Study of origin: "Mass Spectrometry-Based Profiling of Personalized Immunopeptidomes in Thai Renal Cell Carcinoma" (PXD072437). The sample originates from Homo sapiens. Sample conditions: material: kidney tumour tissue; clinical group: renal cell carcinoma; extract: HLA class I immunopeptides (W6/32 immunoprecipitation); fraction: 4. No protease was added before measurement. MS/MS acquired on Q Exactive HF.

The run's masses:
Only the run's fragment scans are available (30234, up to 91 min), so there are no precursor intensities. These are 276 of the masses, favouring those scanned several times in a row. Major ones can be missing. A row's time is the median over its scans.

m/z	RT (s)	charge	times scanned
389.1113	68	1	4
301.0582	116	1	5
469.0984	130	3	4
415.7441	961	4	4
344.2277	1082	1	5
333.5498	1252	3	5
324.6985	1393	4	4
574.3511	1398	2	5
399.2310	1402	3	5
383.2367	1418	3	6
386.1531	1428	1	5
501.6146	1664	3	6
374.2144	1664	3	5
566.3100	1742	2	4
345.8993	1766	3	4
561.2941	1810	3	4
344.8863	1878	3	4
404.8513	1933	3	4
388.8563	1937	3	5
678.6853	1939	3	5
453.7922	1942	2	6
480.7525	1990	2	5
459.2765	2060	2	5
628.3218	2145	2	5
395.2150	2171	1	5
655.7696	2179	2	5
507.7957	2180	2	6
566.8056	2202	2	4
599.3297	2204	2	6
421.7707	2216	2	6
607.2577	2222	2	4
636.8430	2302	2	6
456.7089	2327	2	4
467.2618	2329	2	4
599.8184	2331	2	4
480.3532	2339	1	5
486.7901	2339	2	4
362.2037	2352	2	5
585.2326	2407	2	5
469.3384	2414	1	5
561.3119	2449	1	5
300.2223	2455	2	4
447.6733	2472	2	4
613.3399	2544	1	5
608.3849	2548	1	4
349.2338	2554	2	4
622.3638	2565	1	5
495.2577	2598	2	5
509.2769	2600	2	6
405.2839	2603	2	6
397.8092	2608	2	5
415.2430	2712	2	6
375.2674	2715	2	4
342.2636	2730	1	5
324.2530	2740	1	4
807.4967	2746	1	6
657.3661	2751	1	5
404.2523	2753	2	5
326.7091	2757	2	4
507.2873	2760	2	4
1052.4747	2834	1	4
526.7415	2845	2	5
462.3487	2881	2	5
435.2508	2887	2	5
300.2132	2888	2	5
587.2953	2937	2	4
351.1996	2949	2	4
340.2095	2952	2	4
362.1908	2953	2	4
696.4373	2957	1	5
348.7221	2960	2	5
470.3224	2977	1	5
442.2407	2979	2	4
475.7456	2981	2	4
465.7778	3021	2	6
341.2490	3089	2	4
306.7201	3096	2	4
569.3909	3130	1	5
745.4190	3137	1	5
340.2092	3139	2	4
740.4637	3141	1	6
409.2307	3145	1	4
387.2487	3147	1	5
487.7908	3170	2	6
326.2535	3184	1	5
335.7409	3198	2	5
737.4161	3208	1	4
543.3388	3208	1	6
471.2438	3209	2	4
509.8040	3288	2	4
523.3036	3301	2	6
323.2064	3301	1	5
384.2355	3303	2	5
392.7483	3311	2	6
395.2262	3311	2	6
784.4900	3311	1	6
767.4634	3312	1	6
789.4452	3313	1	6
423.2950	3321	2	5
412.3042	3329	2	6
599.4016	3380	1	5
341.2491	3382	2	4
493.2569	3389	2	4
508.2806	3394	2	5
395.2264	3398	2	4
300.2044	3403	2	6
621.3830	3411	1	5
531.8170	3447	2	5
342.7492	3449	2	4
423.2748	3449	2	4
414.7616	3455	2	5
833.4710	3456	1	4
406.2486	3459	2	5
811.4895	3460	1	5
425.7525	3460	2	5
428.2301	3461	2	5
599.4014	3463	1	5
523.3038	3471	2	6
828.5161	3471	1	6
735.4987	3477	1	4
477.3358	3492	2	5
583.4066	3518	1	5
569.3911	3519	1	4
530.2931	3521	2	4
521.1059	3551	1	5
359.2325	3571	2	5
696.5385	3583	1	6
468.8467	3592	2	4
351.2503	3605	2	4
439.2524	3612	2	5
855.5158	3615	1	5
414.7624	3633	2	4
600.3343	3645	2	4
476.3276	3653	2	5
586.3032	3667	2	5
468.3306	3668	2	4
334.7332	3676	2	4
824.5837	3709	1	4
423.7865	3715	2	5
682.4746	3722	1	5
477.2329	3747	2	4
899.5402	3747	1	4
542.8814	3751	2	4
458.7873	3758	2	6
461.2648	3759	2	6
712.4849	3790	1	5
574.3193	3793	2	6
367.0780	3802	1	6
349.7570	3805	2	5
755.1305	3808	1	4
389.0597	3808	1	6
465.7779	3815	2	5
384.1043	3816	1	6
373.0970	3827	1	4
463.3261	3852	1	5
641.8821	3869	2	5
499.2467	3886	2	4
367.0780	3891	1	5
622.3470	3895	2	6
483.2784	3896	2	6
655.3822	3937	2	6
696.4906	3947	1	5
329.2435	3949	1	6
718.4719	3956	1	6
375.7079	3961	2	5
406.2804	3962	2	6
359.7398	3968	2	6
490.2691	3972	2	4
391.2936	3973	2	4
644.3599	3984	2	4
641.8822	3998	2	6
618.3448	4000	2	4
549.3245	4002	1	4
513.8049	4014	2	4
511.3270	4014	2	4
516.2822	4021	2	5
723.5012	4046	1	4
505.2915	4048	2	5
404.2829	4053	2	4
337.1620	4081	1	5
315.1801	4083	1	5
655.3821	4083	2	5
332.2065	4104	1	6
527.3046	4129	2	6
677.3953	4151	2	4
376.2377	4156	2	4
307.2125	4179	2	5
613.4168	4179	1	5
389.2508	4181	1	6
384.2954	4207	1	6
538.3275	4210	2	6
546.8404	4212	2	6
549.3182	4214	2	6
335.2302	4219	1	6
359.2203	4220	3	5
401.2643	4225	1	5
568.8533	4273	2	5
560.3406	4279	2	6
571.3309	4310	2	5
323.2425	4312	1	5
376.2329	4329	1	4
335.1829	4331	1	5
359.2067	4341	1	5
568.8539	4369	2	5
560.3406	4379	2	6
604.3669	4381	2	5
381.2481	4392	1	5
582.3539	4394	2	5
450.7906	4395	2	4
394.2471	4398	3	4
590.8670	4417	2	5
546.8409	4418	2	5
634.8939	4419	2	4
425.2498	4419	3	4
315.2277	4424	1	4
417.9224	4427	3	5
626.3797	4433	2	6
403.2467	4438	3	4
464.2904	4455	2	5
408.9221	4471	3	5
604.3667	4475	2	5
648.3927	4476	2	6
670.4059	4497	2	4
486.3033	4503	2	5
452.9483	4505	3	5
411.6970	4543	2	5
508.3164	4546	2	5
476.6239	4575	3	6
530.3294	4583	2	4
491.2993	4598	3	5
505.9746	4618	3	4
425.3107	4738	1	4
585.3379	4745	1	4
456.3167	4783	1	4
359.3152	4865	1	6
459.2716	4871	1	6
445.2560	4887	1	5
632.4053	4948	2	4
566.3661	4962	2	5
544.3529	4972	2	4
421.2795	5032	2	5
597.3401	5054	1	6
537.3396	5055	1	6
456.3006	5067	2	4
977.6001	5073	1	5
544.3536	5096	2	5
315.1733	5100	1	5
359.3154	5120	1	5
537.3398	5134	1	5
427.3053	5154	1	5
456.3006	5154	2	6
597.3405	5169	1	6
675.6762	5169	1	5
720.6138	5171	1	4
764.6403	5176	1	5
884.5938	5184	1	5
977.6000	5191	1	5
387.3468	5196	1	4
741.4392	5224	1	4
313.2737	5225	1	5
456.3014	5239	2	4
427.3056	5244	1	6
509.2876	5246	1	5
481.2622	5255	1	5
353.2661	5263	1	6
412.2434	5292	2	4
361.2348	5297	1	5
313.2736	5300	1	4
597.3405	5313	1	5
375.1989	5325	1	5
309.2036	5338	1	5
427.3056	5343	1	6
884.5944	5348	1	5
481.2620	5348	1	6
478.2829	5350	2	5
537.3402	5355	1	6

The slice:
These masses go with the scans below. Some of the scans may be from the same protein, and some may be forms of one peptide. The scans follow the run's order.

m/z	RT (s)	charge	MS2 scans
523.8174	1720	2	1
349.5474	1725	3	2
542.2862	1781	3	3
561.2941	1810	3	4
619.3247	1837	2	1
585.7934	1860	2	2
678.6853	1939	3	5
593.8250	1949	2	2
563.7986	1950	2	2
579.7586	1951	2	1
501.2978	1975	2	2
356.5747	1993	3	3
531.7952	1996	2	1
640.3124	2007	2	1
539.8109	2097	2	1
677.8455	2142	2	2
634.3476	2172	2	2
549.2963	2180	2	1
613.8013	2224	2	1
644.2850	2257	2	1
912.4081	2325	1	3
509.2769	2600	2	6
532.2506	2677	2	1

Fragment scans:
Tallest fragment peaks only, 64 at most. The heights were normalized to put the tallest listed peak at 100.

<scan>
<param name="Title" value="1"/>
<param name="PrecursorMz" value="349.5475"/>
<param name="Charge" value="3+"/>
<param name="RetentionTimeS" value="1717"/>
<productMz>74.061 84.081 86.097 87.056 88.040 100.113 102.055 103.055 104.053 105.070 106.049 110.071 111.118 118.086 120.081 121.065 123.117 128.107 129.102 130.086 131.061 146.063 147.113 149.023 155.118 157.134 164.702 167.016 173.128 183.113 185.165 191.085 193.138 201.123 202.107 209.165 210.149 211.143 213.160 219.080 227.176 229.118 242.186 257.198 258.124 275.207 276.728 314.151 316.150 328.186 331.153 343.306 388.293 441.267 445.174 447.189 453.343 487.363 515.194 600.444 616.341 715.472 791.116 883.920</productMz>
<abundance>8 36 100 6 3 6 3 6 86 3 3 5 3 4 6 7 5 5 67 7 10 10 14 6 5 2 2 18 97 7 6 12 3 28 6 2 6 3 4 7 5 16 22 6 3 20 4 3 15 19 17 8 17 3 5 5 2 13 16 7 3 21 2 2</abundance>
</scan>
Proposed peptide: MSLDIVLKK (99%)
From: PRKCA-binding protein (PICK1, Q9NRD5)
Fragment annotation: 74.061 -> y1++, 84.081 -> imm. K-NH3, 86.097 -> imm. L/I, 88.040 -> imm. D, 104.053 -> imm. M, 129.102 -> y1-H2O, 130.086 -> y1-NH3, 147.113 -> y1, 191.085 -> a2, 219.080 -> b2, 257.198 -> y2-H2O, 275.207 -> y2, 314.151 -> b3-H2O, 316.150 -> int. SLD, 328.186 -> int. DIV, 388.293 -> y3, 441.267 -> int. LDIV, 447.189 -> b4, 487.363 -> y4, 600.444 -> y5, 715.472 -> y6

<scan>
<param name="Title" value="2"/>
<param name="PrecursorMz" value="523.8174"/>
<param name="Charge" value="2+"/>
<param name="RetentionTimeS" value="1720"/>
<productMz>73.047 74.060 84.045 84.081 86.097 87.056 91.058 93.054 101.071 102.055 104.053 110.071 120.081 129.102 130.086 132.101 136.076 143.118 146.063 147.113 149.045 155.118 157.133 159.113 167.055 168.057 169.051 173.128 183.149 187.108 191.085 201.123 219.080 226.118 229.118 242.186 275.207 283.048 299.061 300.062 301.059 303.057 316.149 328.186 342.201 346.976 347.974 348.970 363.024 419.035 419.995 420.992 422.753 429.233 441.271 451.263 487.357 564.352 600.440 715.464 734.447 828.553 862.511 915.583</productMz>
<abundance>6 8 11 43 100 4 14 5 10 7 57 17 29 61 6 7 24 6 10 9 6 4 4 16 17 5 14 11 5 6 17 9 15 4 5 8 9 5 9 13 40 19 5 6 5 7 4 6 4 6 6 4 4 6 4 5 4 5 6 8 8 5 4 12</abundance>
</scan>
The same neutral mass as scan 1, in a different charge state and at about the same time. The peaks in common include that scan's b2, y1, y2, y4, y5 and y6.
Proposed peptide: MSLDIVLKK (99%)
From: PRKCA-binding protein (PICK1, Q9NRD5)
Fragment annotation: 84.081 -> imm. K-NH3, 86.097 -> imm. L/I, 104.053 -> imm. M, 129.102 -> y1-H2O, 130.086 -> y1-NH3, 147.113 -> y1, 191.085 -> a2, 219.080 -> b2, 275.207 -> y2, 316.149 -> int. SLD, 328.186 -> int. DIV, 342.201 -> int. LDI, 429.233 -> int. SLDI, 441.271 -> int. LDIV, 487.357 -> y4, 600.440 -> y5, 715.464 -> y6, 828.553 -> y7, 915.583 -> y8

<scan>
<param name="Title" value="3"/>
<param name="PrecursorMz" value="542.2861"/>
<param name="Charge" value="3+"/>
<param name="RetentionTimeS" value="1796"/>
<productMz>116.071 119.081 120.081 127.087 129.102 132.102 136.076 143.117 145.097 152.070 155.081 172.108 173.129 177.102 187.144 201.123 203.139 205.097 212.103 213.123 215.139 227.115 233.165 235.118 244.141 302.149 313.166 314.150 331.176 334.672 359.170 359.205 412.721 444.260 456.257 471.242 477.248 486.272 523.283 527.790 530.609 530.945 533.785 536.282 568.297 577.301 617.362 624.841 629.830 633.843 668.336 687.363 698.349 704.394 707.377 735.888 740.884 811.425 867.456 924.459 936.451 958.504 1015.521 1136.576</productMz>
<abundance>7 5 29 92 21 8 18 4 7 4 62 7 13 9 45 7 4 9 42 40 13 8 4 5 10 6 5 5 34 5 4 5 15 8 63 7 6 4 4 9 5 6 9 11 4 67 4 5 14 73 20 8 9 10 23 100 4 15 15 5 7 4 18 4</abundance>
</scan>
Proposed peptide: GPGFLSIERPDSRPP (99%)
From: Complement C4-A (C4A, P0C0L4) (or a close relative)
Fragment annotation: 116.071 -> y1, 120.081 -> imm. F, 127.087 -> a2, 155.081 -> b2, 173.129 -> int. LS-CO, 177.102 -> int. GF-CO, 201.123 -> int. LS, 205.097 -> int. GF, 212.103 -> b3, 213.123 -> y2, 244.141 -> int. SR, 302.149 -> int. PGF, 331.176 -> a4, 334.672 -> y6++, 359.170 -> b4, 412.721 -> y7++, 456.257 -> y4, 477.248 -> y8++, 523.283 -> y14+++, 527.790 -> b10++, 533.785 -> y9++, 536.282 -> prec-H2O+++, 568.297 -> y10-H2O++, 577.301 -> y10++, 624.841 -> y11-H2O++, 633.843 -> y11++, 668.336 -> y6, 698.349 -> b13-NH3++, 707.377 -> y12++, 735.888 -> y13++, 936.451 -> y8-NH3, 1136.576 -> y10-NH3

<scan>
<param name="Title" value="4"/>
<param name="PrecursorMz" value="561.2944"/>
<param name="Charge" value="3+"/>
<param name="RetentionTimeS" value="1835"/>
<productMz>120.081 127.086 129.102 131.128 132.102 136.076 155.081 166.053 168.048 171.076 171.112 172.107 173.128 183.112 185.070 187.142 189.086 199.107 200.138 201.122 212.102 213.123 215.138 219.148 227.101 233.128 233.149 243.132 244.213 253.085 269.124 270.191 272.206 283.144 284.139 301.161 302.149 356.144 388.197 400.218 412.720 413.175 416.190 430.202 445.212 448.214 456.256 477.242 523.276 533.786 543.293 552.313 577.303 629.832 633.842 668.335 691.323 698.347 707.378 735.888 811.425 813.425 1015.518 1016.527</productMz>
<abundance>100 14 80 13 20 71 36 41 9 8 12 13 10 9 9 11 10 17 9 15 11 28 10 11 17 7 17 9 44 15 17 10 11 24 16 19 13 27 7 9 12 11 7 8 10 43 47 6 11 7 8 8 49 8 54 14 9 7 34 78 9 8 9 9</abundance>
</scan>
Compared with scan 3, this peptide measures about 57.02 Da heavier. The peaks in common include that scan's y7++, y8++, y9++, y10++, y11++, y12++, y13++ and y14+++. Moved by the same mass: that scan's b2 to 212.102 (b3 here), b3 to 269.124 (b4 here), b4 to 416.190 (b5 here).
Proposed peptide: GGPGFLSIERPDSRPP (99%)
From: Complement C4-A (C4A, P0C0L4) (or a close relative)
Fragment annotation: 120.081 -> imm. F, 212.102 -> b3, 213.123 -> y2, 269.124 -> b4, 302.149 -> int. PGF, 388.197 -> a5, 412.720 -> y7++, 416.190 -> b5, 456.256 -> y4, 477.242 -> y8++, 523.276 -> y14+++, 533.786 -> y9++, 577.303 -> y10++, 633.842 -> y11++, 668.335 -> y6, 707.378 -> y12++, 735.888 -> y13++

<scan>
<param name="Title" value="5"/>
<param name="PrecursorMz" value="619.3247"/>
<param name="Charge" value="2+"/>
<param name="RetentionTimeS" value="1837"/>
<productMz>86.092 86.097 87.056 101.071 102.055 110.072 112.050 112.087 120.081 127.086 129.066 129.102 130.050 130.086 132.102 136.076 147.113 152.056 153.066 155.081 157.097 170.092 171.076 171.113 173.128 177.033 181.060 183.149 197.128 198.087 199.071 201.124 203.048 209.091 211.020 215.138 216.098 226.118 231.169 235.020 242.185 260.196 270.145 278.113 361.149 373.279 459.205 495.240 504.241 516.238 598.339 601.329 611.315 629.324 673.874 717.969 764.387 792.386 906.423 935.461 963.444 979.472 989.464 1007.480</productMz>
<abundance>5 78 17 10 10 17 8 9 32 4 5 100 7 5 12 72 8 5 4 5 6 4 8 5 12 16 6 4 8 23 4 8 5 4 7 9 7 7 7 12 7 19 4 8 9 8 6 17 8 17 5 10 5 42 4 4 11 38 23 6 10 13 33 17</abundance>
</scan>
Proposed peptide: RETEIYNTVL (99%)
From: Activin receptor type-1-like (ACVRL1, P37023)
Fragment annotation: 86.097 -> imm. L/I, 87.056 -> imm. N, 102.055 -> imm. E, 112.087 -> imm. R-NH3, 132.102 -> y1, 136.076 -> imm. Y, 173.128 -> int. TV-CO, 198.087 -> int. NT-H2O, 201.124 -> int. TV, 216.098 -> int. NT, 231.169 -> y2, 278.113 -> int. YN, 495.240 -> b8-H2O++, 504.241 -> b8++, 516.238 -> b4, 601.329 -> a5, 611.315 -> b5-H2O, 629.324 -> b5, 764.387 -> a6, 792.386 -> b6, 906.423 -> b7, 935.461 -> y8-NH3, 989.464 -> b8-H2O, 1007.480 -> b8

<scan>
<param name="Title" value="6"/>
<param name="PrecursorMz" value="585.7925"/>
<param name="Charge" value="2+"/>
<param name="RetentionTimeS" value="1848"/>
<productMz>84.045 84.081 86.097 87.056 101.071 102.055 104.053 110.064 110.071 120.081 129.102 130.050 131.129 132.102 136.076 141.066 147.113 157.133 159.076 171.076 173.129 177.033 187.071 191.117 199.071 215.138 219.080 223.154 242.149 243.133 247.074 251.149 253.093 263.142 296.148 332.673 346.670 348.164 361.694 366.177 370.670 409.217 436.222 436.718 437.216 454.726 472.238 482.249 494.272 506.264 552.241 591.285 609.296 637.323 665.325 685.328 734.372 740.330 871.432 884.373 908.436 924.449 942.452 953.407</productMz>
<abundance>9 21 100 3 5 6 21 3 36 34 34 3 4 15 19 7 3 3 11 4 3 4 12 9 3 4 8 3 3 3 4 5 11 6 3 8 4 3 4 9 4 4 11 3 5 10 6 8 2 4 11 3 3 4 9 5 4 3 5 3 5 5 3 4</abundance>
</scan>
Proposed peptide: GEIHDLKDML (99%)
From: ELKS/Rab6-interacting/CAST family member 1 (ERC1, Q8IUD2)
Fragment annotation: 84.045 -> imm. E-H2O, 84.081 -> imm. K-NH3, 86.097 -> imm. L/I, 102.055 -> imm. E, 104.053 -> imm. M, 110.071 -> imm. H, 132.102 -> y1, 159.076 -> a2, 187.071 -> b2, 215.138 -> int. EI-CO, 219.080 -> int. DM-CO, 223.154 -> int. IH-CO, 243.133 -> int. EI, 247.074 -> int. DM, 251.149 -> int. IH, 253.093 -> int. HD, 263.142 -> y2, 366.177 -> int. IHD, 409.217 -> a4, 436.222 -> y7++, 437.216 -> b4, 454.726 -> b8++, 472.238 -> int. DLKD, 494.272 -> int. HDLK, 506.264 -> y4, 552.241 -> b5, 665.325 -> b6, 734.372 -> y6, 871.432 -> y7

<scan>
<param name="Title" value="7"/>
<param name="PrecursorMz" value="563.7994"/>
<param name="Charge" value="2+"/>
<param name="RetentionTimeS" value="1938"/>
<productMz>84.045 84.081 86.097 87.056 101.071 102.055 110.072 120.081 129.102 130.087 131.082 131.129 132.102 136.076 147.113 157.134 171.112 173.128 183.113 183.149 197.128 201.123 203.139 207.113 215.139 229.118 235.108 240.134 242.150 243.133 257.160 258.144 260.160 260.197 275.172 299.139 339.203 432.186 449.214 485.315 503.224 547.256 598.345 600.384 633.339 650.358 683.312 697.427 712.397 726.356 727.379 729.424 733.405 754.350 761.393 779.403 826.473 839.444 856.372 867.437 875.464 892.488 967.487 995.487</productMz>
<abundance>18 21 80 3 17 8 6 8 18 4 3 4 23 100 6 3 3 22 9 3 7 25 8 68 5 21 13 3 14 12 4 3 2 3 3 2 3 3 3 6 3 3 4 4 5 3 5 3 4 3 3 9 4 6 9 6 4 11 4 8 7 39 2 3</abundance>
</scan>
Proposed peptide: AYYERALQL (99%)
From: Protein O-mannosyl-transferase TMTC1 (TMTC1, Q8IUR5)
Fragment annotation: 84.045 -> imm. E-H2O, 86.097 -> imm. L/I, 101.071 -> imm. Q, 102.055 -> imm. E, 132.102 -> y1, 136.076 -> imm. Y, 207.113 -> a2, 235.108 -> b2, 242.150 -> y2-H2O, 243.133 -> y2-NH3, 260.160 -> y2, 449.214 -> int. YER, 600.384 -> y5, 683.312 -> b5, 712.397 -> y6-NH3, 726.356 -> a6, 729.424 -> y6, 754.350 -> b6, 839.444 -> a7, 867.437 -> b7, 875.464 -> y7-NH3, 892.488 -> y7, 995.487 -> b8

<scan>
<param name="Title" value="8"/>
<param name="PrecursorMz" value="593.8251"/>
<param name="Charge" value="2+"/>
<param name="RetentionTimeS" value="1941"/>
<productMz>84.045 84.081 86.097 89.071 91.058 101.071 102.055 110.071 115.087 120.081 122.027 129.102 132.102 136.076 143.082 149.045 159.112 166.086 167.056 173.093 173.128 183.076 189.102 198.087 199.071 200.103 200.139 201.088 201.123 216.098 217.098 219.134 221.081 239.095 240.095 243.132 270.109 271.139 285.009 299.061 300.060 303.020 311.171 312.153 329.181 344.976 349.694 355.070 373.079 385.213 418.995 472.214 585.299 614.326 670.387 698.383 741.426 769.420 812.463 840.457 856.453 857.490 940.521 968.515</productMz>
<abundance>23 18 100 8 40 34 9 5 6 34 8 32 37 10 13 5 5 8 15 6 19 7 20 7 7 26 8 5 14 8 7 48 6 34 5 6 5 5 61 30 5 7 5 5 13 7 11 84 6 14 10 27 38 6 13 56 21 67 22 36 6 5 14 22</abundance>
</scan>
Proposed peptide: READLLAAQSL (99%)
From: Huntingtin-interacting protein 1-related protein (HIP1R, O75146)
Fragment annotation: 84.045 -> imm. E-H2O, 86.097 -> imm. L/I, 101.071 -> imm. Q, 102.055 -> imm. E, 115.087 -> int. AA-CO, 132.102 -> y1, 143.082 -> int. AA, 173.093 -> int. EA-CO, 183.076 -> int. EA-H2O, 198.087 -> int. QS-H2O, 200.103 -> int. AQ, 201.088 -> int. EA, 201.123 -> y2-H2O, 216.098 -> int. QS, 219.134 -> y2, 271.139 -> int. AAQ, 329.181 -> y3-H2O, 349.694 -> b6++, 385.213 -> b7++, 472.214 -> b4, 585.299 -> b5, 670.387 -> a6, 698.383 -> b6, 741.426 -> a7, 769.420 -> b7, 812.463 -> a8, 840.457 -> b8, 940.521 -> a9, 968.515 -> b9

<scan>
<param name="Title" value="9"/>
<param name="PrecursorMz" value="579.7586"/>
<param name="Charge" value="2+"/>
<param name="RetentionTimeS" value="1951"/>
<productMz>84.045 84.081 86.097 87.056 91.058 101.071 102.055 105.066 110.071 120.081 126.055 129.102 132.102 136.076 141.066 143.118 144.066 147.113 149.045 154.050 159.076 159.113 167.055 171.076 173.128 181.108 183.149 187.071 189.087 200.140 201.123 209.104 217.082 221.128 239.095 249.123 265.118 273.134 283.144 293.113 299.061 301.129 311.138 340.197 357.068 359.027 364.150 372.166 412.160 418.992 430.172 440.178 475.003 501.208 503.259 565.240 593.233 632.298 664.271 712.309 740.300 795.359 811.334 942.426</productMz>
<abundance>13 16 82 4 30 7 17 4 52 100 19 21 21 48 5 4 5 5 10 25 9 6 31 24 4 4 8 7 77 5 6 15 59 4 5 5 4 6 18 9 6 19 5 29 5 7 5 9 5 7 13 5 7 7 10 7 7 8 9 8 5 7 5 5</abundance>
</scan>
Proposed peptide: SEFYEYHAL (99%)
From: RUN and FYVE domain-containing protein 2 (RUFY2, Q8WXA3)
Fragment annotation: 84.045 -> imm. E-H2O, 86.097 -> imm. L/I, 102.055 -> imm. E, 110.071 -> imm. H, 120.081 -> imm. F, 132.102 -> y1, 136.076 -> imm. Y, 181.108 -> int. HA-CO, 189.087 -> a2, 209.104 -> int. HA, 217.082 -> b2, 265.118 -> int. YE-CO, 273.134 -> int. YH-CO, 283.144 -> int. FY-CO, 293.113 -> int. YE, 301.129 -> int. YH, 311.138 -> int. FY, 340.197 -> y3, 364.150 -> b3, 372.166 -> int. YHA, 412.160 -> int. EYH-H2O, 430.172 -> int. EYH, 440.178 -> int. EFY, 501.208 -> int. EYHA, 503.259 -> y4, 593.233 -> int. YEYH, 632.298 -> y5, 795.359 -> y6, 942.426 -> y7

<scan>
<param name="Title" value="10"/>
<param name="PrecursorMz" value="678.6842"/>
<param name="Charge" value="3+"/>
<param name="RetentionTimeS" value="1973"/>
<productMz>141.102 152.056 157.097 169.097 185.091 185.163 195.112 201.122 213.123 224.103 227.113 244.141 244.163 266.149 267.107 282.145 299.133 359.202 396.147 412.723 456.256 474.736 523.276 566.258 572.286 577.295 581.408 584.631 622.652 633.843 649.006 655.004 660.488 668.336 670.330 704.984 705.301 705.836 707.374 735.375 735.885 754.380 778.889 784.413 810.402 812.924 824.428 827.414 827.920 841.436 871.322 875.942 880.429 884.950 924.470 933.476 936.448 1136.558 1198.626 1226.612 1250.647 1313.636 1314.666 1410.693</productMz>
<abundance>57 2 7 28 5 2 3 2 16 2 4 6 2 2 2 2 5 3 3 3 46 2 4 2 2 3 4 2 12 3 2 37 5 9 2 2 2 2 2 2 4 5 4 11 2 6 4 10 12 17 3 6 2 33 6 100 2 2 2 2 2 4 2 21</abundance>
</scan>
Against scan 4, this peptide measures about 352.17 Da heavier. Recurring here: scan 4's y2, y4, y6, y7++, y10++, y11++, y12++ and y13++.
Proposed peptide: APPSGGPGFLSIERPDSRPP (99%)
From: Complement C4-A (C4A, P0C0L4) (or a close relative)
Fragment annotation: 141.102 -> a2, 157.097 -> int. PS-CO, 169.097 -> b2, 185.091 -> int. PS, 195.112 -> y2-H2O, 201.122 -> int. LS, 213.123 -> y2, 244.141 -> int. SR, 266.149 -> b3, 282.145 -> int. PPS, 299.133 -> int. PSGG, 412.723 -> y7++, 456.256 -> y4, 577.295 -> y10++, 622.652 -> y18+++, 633.843 -> y11++, 655.004 -> y19+++, 668.336 -> y6, 707.374 -> y12++, 735.885 -> y13++, 784.413 -> y14++, 812.924 -> y15++, 824.428 -> y7, 841.436 -> y16++, 875.942 -> y17-H2O++, 884.950 -> y17++, 924.470 -> y18-H2O++, 933.476 -> y18++, 936.448 -> y8-NH3, 1136.558 -> y10-NH3

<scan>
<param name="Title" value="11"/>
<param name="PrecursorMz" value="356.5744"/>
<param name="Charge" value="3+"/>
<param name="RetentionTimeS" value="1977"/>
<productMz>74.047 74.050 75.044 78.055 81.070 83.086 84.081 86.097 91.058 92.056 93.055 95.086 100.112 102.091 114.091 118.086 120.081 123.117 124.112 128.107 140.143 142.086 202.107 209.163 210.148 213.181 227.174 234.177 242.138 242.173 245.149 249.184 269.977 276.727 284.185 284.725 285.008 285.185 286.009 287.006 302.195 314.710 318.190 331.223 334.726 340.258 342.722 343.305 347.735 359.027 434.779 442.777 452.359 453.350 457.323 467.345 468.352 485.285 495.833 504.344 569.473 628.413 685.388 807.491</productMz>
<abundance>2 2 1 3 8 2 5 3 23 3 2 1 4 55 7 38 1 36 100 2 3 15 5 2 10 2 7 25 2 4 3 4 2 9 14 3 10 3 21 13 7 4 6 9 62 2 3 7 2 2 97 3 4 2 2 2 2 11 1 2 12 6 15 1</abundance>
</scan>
Proposed peptide: LIILEIAAIV (25%) / none of these (75%)
From: Plasma membrane calcium-transporting ATPase 1 (ATP2B1, P20020), if the peptide is right
Fragment annotation: 86.097 -> imm. L/I, 118.086 -> y1, 209.163 -> b2-H2O, 227.174 -> b2, 340.258 -> b3, 453.350 -> b4

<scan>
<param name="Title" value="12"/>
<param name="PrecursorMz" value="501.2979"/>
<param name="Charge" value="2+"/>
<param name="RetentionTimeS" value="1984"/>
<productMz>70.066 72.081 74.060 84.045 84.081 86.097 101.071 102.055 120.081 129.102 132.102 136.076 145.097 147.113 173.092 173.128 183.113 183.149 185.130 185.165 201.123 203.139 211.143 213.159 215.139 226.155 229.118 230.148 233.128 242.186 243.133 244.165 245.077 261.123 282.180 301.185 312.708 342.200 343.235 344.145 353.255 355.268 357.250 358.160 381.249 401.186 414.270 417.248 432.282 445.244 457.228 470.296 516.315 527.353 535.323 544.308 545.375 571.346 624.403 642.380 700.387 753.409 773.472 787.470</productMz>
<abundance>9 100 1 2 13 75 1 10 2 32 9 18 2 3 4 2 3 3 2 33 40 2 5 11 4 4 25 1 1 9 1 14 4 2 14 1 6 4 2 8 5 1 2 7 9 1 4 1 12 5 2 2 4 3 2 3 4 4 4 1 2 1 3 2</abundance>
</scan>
Proposed peptide: VEDLIKTAI (99%)
From: Phenazine biosynthesis-like domain-containing protein (PBLD, P30039)
Fragment annotation: 72.081 -> imm. V, 74.060 -> imm. T, 84.045 -> imm. E-H2O, 84.081 -> imm. K-NH3, 86.097 -> imm. L/I, 102.055 -> imm. E, 132.102 -> y1, 145.097 -> int. TA-CO, 173.092 -> int. TA, 185.130 -> y2-H2O, 201.123 -> a2, 203.139 -> y2, 229.118 -> b2, 230.148 -> int. KT, 242.186 -> int. IK, 245.077 -> int. ED, 301.185 -> int. KTA, 342.200 -> int. DLI, 343.235 -> int. IKT, 344.145 -> b3, 355.268 -> int. LIK, 358.160 -> int. EDL, 414.270 -> y4-H2O, 432.282 -> y4, 457.228 -> b4, 470.296 -> int. DLIK, 527.353 -> y5-H2O, 773.472 -> y7

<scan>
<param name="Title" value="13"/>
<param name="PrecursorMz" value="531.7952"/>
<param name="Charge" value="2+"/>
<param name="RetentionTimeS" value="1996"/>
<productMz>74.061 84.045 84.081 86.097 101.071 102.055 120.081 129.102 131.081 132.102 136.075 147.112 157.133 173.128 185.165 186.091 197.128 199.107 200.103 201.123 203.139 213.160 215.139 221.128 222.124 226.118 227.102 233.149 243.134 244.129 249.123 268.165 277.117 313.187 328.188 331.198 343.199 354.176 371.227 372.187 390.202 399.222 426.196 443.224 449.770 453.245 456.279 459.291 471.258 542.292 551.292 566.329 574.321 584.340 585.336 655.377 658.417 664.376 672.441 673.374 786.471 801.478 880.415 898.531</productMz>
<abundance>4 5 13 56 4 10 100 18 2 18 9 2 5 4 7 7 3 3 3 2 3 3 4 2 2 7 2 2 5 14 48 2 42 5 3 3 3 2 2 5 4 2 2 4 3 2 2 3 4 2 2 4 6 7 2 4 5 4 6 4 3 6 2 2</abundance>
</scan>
Proposed peptide: FELVDKQAL (99%)
From: Zinc finger protein 148 (ZNF148, Q9UQR1)
Fragment annotation: 84.045 -> imm. E-H2O, 84.081 -> imm. K-NH3, 86.097 -> imm. L/I, 101.071 -> imm. Q, 102.055 -> imm. E, 120.081 -> imm. F, 132.102 -> y1, 185.165 -> int. LV-CO, 200.103 -> int. QA, 203.139 -> y2, 213.160 -> int. LV, 215.139 -> int. EL-CO, 243.134 -> int. EL, 244.129 -> int. DK, 249.123 -> a2, 277.117 -> b2, 313.187 -> y3-H2O, 328.188 -> int. LVD, 331.198 -> y3, 343.199 -> int. VDK, 372.187 -> b3-H2O, 390.202 -> b3, 443.224 -> int. DKQA, 456.279 -> int. LVDK, 459.291 -> y4, 471.258 -> b4-H2O, 574.321 -> y5, 655.377 -> y6-H2O, 786.471 -> y7

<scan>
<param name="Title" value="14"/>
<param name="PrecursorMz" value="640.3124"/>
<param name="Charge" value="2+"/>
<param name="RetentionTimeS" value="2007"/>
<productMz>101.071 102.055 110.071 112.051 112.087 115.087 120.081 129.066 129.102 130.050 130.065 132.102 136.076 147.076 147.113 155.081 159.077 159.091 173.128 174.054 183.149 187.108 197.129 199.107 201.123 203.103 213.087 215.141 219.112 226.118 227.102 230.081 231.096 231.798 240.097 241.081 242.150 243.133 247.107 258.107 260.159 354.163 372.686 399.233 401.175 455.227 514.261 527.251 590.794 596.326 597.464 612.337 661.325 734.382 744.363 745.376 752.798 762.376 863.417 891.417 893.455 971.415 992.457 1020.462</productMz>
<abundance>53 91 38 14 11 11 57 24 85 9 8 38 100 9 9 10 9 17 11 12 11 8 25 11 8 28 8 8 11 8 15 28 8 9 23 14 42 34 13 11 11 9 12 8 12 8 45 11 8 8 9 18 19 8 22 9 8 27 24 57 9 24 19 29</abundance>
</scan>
Proposed peptide: RELDFTEEQI (99%)
From: Ankyrin-2 (ANK2, Q01484)
Fragment annotation: 101.071 -> imm. Q, 102.055 -> imm. E, 112.087 -> imm. R-NH3, 120.081 -> imm. F, 132.102 -> y1, 242.150 -> y2-H2O, 243.133 -> y2-NH3, 260.159 -> y2, 372.686 -> b6-H2O++, 399.233 -> b3, 514.261 -> b4, 661.325 -> b5, 734.382 -> a6, 744.363 -> b6-H2O, 762.376 -> b6, 863.417 -> a7, 891.417 -> b7, 1020.462 -> b8

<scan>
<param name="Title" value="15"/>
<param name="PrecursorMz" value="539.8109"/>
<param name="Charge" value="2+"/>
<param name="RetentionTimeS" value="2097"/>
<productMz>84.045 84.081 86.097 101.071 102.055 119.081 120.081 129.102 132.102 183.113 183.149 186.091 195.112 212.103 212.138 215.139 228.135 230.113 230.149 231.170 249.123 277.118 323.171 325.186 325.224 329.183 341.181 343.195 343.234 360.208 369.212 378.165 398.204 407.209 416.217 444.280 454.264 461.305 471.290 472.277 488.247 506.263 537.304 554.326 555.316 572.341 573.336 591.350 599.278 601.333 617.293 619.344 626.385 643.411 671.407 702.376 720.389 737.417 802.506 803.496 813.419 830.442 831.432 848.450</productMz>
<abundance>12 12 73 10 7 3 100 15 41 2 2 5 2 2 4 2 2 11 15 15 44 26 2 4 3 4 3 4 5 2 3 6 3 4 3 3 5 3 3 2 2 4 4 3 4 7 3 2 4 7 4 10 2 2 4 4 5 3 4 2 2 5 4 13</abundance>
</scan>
Proposed peptide: FETKITQVL (99%)
From: Complement C4-A (C4A, P0C0L4) (or a close relative)
Fragment annotation: 84.045 -> imm. E-H2O, 84.081 -> imm. K-NH3, 86.097 -> imm. L/I, 101.071 -> imm. Q, 102.055 -> imm. E, 120.081 -> imm. F, 132.102 -> y1, 212.103 -> int. TQ-H2O, 212.138 -> int. TK-H2O, 215.139 -> int. IT, 228.135 -> int. QV, 230.113 -> int. TQ, 230.149 -> int. TK, 231.170 -> y2, 249.123 -> a2, 277.118 -> b2, 325.186 -> int. ITQ-H2O, 325.224 -> int. TKI-H2O, 329.183 -> int. TQV, 343.195 -> int. ITQ, 343.234 -> int. TKI, 378.165 -> b3, 416.217 -> b7-NH3++, 444.280 -> int. TKIT, 471.290 -> int. KITQ, 472.277 -> int. ETKI, 488.247 -> b4-H2O, 506.263 -> b4, 591.350 -> a5, 601.333 -> b5-H2O, 619.344 -> b5, 702.376 -> b6-H2O, 720.389 -> b6, 802.506 -> y7, 830.442 -> b7-H2O, 848.450 -> b7

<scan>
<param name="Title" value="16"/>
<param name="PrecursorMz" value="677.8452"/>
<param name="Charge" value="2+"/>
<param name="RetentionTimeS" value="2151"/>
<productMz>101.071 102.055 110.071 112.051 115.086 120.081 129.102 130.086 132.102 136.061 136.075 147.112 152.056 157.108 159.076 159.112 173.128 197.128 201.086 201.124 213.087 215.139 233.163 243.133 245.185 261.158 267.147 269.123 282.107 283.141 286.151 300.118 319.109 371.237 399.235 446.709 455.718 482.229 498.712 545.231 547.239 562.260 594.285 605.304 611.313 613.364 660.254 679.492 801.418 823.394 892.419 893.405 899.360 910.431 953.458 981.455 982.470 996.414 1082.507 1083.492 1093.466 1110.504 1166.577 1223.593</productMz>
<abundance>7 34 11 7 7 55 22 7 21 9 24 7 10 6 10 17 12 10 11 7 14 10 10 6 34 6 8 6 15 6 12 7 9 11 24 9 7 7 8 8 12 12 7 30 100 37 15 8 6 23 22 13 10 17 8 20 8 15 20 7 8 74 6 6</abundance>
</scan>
Proposed peptide: REIPDPDSAELL (99%)
From: WD repeat-containing protein 13 (WDR13, Q9H1Z4)
Fragment annotation: 102.055 -> imm. E, 132.102 -> y1, 159.076 -> int. SA, 201.086 -> int. AE, 213.087 -> int. PD, 215.139 -> int. EI-CO, 243.133 -> int. EI, 245.185 -> y2, 269.123 -> b2-NH3, 282.107 -> int. PDS-H2O, 286.151 -> b2, 300.118 -> int. PDS, 371.237 -> a3, 399.235 -> b3, 446.709 -> b8-H2O++, 455.718 -> b8++, 482.229 -> b9-H2O++, 547.239 -> b10-NH3++, 594.285 -> b5-NH3, 611.313 -> b5, 823.394 -> b7, 892.419 -> b8-H2O, 893.405 -> b8-NH3, 910.431 -> b8, 981.455 -> b9, 1082.507 -> a10, 1093.466 -> b10-NH3, 1110.504 -> b10, 1223.593 -> b11

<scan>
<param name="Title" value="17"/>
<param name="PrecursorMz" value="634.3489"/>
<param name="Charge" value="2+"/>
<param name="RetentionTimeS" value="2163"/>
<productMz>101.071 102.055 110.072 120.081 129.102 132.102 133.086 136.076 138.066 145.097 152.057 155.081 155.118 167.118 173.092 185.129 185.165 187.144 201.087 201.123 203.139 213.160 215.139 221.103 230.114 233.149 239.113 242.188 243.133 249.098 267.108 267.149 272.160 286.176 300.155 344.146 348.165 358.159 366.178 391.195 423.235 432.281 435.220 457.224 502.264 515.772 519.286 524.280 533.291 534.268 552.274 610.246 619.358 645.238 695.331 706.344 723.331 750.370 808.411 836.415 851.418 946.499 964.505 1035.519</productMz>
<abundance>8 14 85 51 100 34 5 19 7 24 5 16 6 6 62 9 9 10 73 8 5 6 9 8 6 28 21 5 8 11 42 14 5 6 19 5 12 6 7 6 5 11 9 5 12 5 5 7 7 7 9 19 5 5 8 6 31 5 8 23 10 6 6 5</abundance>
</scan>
Compared with scan 12, this peptide measures about 266.10 Da heavier. Shared peaks include that scan's y1, y2 and y4. Moved by the same mass: scan 12's b3 to 610.246 (b5 here), b4 to 723.331 (b6 here).
Proposed peptide: HEVEDLIKTAI (99%)
From: Phenazine biosynthesis-like domain-containing protein (PBLD, P30039)
Fragment annotation: 102.055 -> imm. E, 110.072 -> imm. H, 132.102 -> y1, 185.129 -> y2-H2O, 203.139 -> y2, 239.113 -> a2, 249.098 -> b2-H2O, 267.108 -> b2, 286.176 -> y3-H2O, 344.146 -> int. VED, 348.165 -> b3-H2O, 358.159 -> int. EVE, 366.178 -> b3, 432.281 -> y4, 524.280 -> b9-H2O++, 610.246 -> b5, 695.331 -> a6, 723.331 -> b6, 836.415 -> b7, 946.499 -> b8-H2O, 964.505 -> b8

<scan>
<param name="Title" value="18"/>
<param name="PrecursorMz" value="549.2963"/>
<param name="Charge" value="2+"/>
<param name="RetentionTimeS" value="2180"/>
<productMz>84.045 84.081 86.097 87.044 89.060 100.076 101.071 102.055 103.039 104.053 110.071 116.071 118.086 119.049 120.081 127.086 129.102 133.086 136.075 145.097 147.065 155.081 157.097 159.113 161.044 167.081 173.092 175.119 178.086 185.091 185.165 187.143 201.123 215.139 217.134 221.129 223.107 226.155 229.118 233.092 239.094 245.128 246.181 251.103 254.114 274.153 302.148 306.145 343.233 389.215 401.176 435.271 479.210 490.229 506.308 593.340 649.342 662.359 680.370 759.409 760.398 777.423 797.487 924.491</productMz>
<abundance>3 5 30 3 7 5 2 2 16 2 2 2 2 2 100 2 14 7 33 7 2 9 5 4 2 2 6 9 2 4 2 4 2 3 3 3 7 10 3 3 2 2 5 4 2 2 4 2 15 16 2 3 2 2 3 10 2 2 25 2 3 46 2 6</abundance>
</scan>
Proposed peptide: YSVEYLPKV (95%)
From: Filamin-B (FLNB, O75369)
Fragment annotation: 84.045 -> imm. E-H2O, 84.081 -> imm. K-NH3, 86.097 -> imm. L/I, 100.076 -> y1-H2O, 102.055 -> imm. E, 118.086 -> y1, 136.075 -> imm. Y, 223.107 -> a2, 233.092 -> b2-H2O, 246.181 -> y2, 251.103 -> b2, 343.233 -> y3, 479.210 -> b4

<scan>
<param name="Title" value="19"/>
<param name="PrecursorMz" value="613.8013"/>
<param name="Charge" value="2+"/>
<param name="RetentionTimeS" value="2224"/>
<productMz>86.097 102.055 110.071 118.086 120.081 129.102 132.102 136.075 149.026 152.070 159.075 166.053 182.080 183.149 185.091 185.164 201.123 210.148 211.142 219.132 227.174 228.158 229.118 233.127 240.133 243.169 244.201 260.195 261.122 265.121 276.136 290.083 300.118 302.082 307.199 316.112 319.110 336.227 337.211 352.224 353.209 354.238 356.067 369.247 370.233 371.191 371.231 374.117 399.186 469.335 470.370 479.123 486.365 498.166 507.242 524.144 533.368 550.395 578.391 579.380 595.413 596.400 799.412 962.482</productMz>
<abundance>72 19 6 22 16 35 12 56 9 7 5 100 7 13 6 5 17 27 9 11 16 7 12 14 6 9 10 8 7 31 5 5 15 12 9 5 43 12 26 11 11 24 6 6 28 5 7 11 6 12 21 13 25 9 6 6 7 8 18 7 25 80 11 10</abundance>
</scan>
Proposed peptide: KEILDEAYVM[Oxidation] (90%)
From: Epidermal growth factor receptor (EGFR, P00533) (or a close relative)
Fragment annotation: 86.097 -> imm. L/I, 102.055 -> imm. E, 136.075 -> imm. Y, 166.053 -> y1, 201.123 -> y2-CH4SO, 240.133 -> b2-H2O, 265.121 -> y2, 316.112 -> int. DEA, 371.231 -> b3, 799.412 -> b7, 962.482 -> b8

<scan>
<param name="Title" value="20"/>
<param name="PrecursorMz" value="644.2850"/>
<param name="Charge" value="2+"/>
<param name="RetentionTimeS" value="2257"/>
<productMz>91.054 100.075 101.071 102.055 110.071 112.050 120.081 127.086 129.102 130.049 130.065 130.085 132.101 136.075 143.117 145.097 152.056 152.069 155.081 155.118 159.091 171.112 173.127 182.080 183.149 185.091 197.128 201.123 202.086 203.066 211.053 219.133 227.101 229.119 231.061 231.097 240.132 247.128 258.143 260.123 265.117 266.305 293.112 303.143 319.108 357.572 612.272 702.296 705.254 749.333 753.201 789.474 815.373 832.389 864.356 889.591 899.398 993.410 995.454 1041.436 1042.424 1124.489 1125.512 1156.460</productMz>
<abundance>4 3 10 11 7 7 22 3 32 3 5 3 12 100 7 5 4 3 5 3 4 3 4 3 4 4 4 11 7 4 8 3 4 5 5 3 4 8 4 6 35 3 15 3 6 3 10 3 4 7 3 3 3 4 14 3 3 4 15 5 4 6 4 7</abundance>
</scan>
Proposed peptide: YEYRWQDDL (99%)
From: MOB kinase activator 3B (MOB3B, Q86TA1)
Fragment annotation: 101.071 -> imm. Q, 102.055 -> imm. E, 132.101 -> y1, 136.075 -> imm. Y, 159.091 -> imm. W, 203.066 -> int. DD-CO, 229.119 -> y2-H2O, 231.061 -> int. DD, 247.128 -> y2, 265.117 -> a2, 293.112 -> b2, 612.272 -> b4, 815.373 -> y6-NH3, 832.389 -> y6, 995.454 -> y7, 1041.436 -> b7, 1124.489 -> y8, 1156.460 -> b8

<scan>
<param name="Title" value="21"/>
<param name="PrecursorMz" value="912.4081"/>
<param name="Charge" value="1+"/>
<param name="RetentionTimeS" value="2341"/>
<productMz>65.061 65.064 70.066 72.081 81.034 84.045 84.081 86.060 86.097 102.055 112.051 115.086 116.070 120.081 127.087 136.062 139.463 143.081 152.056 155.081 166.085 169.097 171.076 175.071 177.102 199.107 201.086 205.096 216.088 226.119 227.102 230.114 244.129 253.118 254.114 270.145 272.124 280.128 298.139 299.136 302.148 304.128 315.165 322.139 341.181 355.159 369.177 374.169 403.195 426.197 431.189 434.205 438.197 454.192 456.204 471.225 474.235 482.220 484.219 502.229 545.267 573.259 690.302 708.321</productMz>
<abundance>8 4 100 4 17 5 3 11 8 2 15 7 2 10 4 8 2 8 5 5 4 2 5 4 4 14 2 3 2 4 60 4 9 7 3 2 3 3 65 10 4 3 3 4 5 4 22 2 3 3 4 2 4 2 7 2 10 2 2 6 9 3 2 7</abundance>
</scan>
Proposed peptide: GFPEAASSF (99%)
From: Sterol carrier protein 2 (SCP2, P22307)
Fragment annotation: 70.066 -> imm. P, 84.045 -> imm. E-H2O, 102.055 -> imm. E, 120.081 -> imm. F, 166.085 -> y1, 177.102 -> a2, 205.096 -> b2, 230.114 -> int. AAS, 253.118 -> y2, 254.114 -> int. EAA-H2O, 272.124 -> int. EAA, 280.128 -> int. PEA-H2O, 298.139 -> int. PEA, 302.148 -> b3, 322.139 -> y3-H2O, 369.177 -> int. PEAA, 374.169 -> int. FPE, 403.195 -> a4, 431.189 -> b4, 456.204 -> int. PEAAS, 474.235 -> a5, 482.220 -> y5, 484.219 -> b5-H2O, 502.229 -> b5, 545.267 -> a6, 573.259 -> b6, 690.302 -> y7-H2O, 708.321 -> y7

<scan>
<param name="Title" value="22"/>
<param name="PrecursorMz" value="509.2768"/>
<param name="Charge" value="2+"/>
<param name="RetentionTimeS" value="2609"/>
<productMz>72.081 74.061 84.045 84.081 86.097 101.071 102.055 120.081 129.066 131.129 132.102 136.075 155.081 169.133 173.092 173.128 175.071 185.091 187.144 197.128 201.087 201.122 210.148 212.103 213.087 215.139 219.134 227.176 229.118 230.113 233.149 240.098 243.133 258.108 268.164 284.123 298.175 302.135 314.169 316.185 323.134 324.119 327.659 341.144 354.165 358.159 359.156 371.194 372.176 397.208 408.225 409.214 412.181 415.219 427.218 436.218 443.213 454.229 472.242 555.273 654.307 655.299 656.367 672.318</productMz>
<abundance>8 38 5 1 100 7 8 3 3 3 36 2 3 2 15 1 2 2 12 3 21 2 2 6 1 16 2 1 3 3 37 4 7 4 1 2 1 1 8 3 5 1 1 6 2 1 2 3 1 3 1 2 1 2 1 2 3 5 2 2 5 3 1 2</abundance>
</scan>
Proposed peptide: AEIEQTITL (98%)
From: Ankyrin-2 (ANK2, Q01484)
Fragment annotation: 74.061 -> imm. T, 84.045 -> imm. E-H2O, 86.097 -> imm. L/I, 101.071 -> imm. Q, 102.055 -> imm. E, 132.102 -> y1, 173.092 -> a2, 201.087 -> b2, 212.103 -> int. QT-H2O, 215.139 -> y2-H2O, 230.113 -> int. QT, 233.149 -> y2, 240.098 -> int. EQ-H2O, 243.133 -> int. EI, 258.108 -> int. EQ, 298.175 -> int. TIT-H2O, 314.169 -> b3, 316.185 -> int. TIT, 341.144 -> int. EQT-H2O, 354.165 -> int. EIE-H2O, 359.156 -> int. EQT, 371.194 -> int. IEQ, 372.176 -> int. EIE, 415.219 -> a4, 443.213 -> b4, 472.242 -> int. IEQT, 654.307 -> b6-H2O, 655.299 -> b6-NH3, 672.318 -> b6

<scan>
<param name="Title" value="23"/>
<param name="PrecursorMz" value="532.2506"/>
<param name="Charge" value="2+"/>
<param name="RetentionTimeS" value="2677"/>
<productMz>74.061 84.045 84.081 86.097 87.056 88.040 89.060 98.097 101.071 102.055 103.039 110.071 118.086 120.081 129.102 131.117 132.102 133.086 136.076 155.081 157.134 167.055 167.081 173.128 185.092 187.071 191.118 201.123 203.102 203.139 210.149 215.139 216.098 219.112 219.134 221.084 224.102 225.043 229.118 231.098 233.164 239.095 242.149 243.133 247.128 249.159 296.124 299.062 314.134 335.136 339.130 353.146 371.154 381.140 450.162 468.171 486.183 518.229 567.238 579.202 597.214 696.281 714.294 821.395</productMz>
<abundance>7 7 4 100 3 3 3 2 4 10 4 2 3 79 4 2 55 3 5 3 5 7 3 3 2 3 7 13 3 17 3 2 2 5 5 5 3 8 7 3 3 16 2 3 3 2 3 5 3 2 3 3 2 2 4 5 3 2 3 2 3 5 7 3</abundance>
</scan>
Proposed peptide: VEDGPSEFAL (90%)
From: Ras association domain-containing protein 4 (RASSF4, Q9H2L5)
Fragment annotation: 84.045 -> imm. E-H2O, 86.097 -> imm. L/I, 88.040 -> imm. D, 102.055 -> imm. E, 120.081 -> imm. F, 132.102 -> y1, 155.081 -> int. GP, 167.081 -> int. PS-H2O, 185.092 -> int. PS, 191.118 -> int. FA-CO, 201.123 -> a2, 203.139 -> y2, 219.112 -> int. FA, 229.118 -> b2, 296.124 -> int. PSE-H2O, 314.134 -> int. PSE, 371.154 -> int. GPSE, 567.238 -> b6-H2O, 696.281 -> b7-H2O, 714.294 -> b7

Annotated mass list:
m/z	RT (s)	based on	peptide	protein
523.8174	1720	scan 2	MSLDIVLKK	PICK1
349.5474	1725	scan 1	MSLDIVLKK	PICK1
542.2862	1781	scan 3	GPGFLSIERPDSRPP	C4A (or a close relative)
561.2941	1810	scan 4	GGPGFLSIERPDSRPP	C4A (or a close relative)
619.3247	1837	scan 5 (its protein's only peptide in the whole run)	RETEIYNTVL	ACVRL1 (rests on one peptide)
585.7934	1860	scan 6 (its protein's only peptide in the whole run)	GEIHDLKDML	ERC1 (rests on one peptide)
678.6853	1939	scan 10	APPSGGPGFLSIERPDSRPP	C4A (or a close relative)
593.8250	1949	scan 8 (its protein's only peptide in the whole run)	READLLAAQSL	HIP1R (rests on one peptide)
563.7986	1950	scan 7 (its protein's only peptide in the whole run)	AYYERALQL	TMTC1 (rests on one peptide)
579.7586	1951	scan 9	SEFYEYHAL	RUFY2
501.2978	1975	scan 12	VEDLIKTAI	PBLD
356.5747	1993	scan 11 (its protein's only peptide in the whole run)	LIILEIAAIV (only a guess)	ATP2B1, if the peptide is right (rests on one peptide)
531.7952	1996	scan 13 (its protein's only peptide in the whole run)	FELVDKQAL	ZNF148 (rests on one peptide)
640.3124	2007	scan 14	RELDFTEEQI	ANK2
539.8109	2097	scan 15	FETKITQVL	C4A (or a close relative)
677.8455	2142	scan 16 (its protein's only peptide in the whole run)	REIPDPDSAELL	WDR13 (rests on one peptide)
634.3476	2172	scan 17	HEVEDLIKTAI	PBLD
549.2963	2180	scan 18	YSVEYLPKV	FLNB
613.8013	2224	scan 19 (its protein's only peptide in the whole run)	KEILDEAYVM[Oxidation]	EGFR (or a close relative) (rests on one peptide)
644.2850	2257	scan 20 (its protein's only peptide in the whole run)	YEYRWQDDL	MOB3B (rests on one peptide)
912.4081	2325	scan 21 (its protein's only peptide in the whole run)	GFPEAASSF	SCP2 (rests on one peptide)
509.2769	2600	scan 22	AEIEQTITL	ANK2
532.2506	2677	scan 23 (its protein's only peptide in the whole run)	VEDGPSEFAL	RASSF4 (rests on one peptide)

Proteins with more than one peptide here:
- Scans 3, 4, 10 and 15: 4 peptides of Complement C4-A (C4A, P0C0L4). These scans cover residues 464-483 and 1643-1651 of its 1744 residues. Each could also come from a close relative.
- Scans 12 and 17: 2 peptides of Phenazine biosynthesis-like domain-containing protein (PBLD, P30039). These scans cover residues 134-144 of its 288 residues.
- Scans 14 and 22: 2 peptides of Ankyrin-2 (ANK2, Q01484). These scans cover residues 3589-3598 and 3665-3673 of its 3957 residues.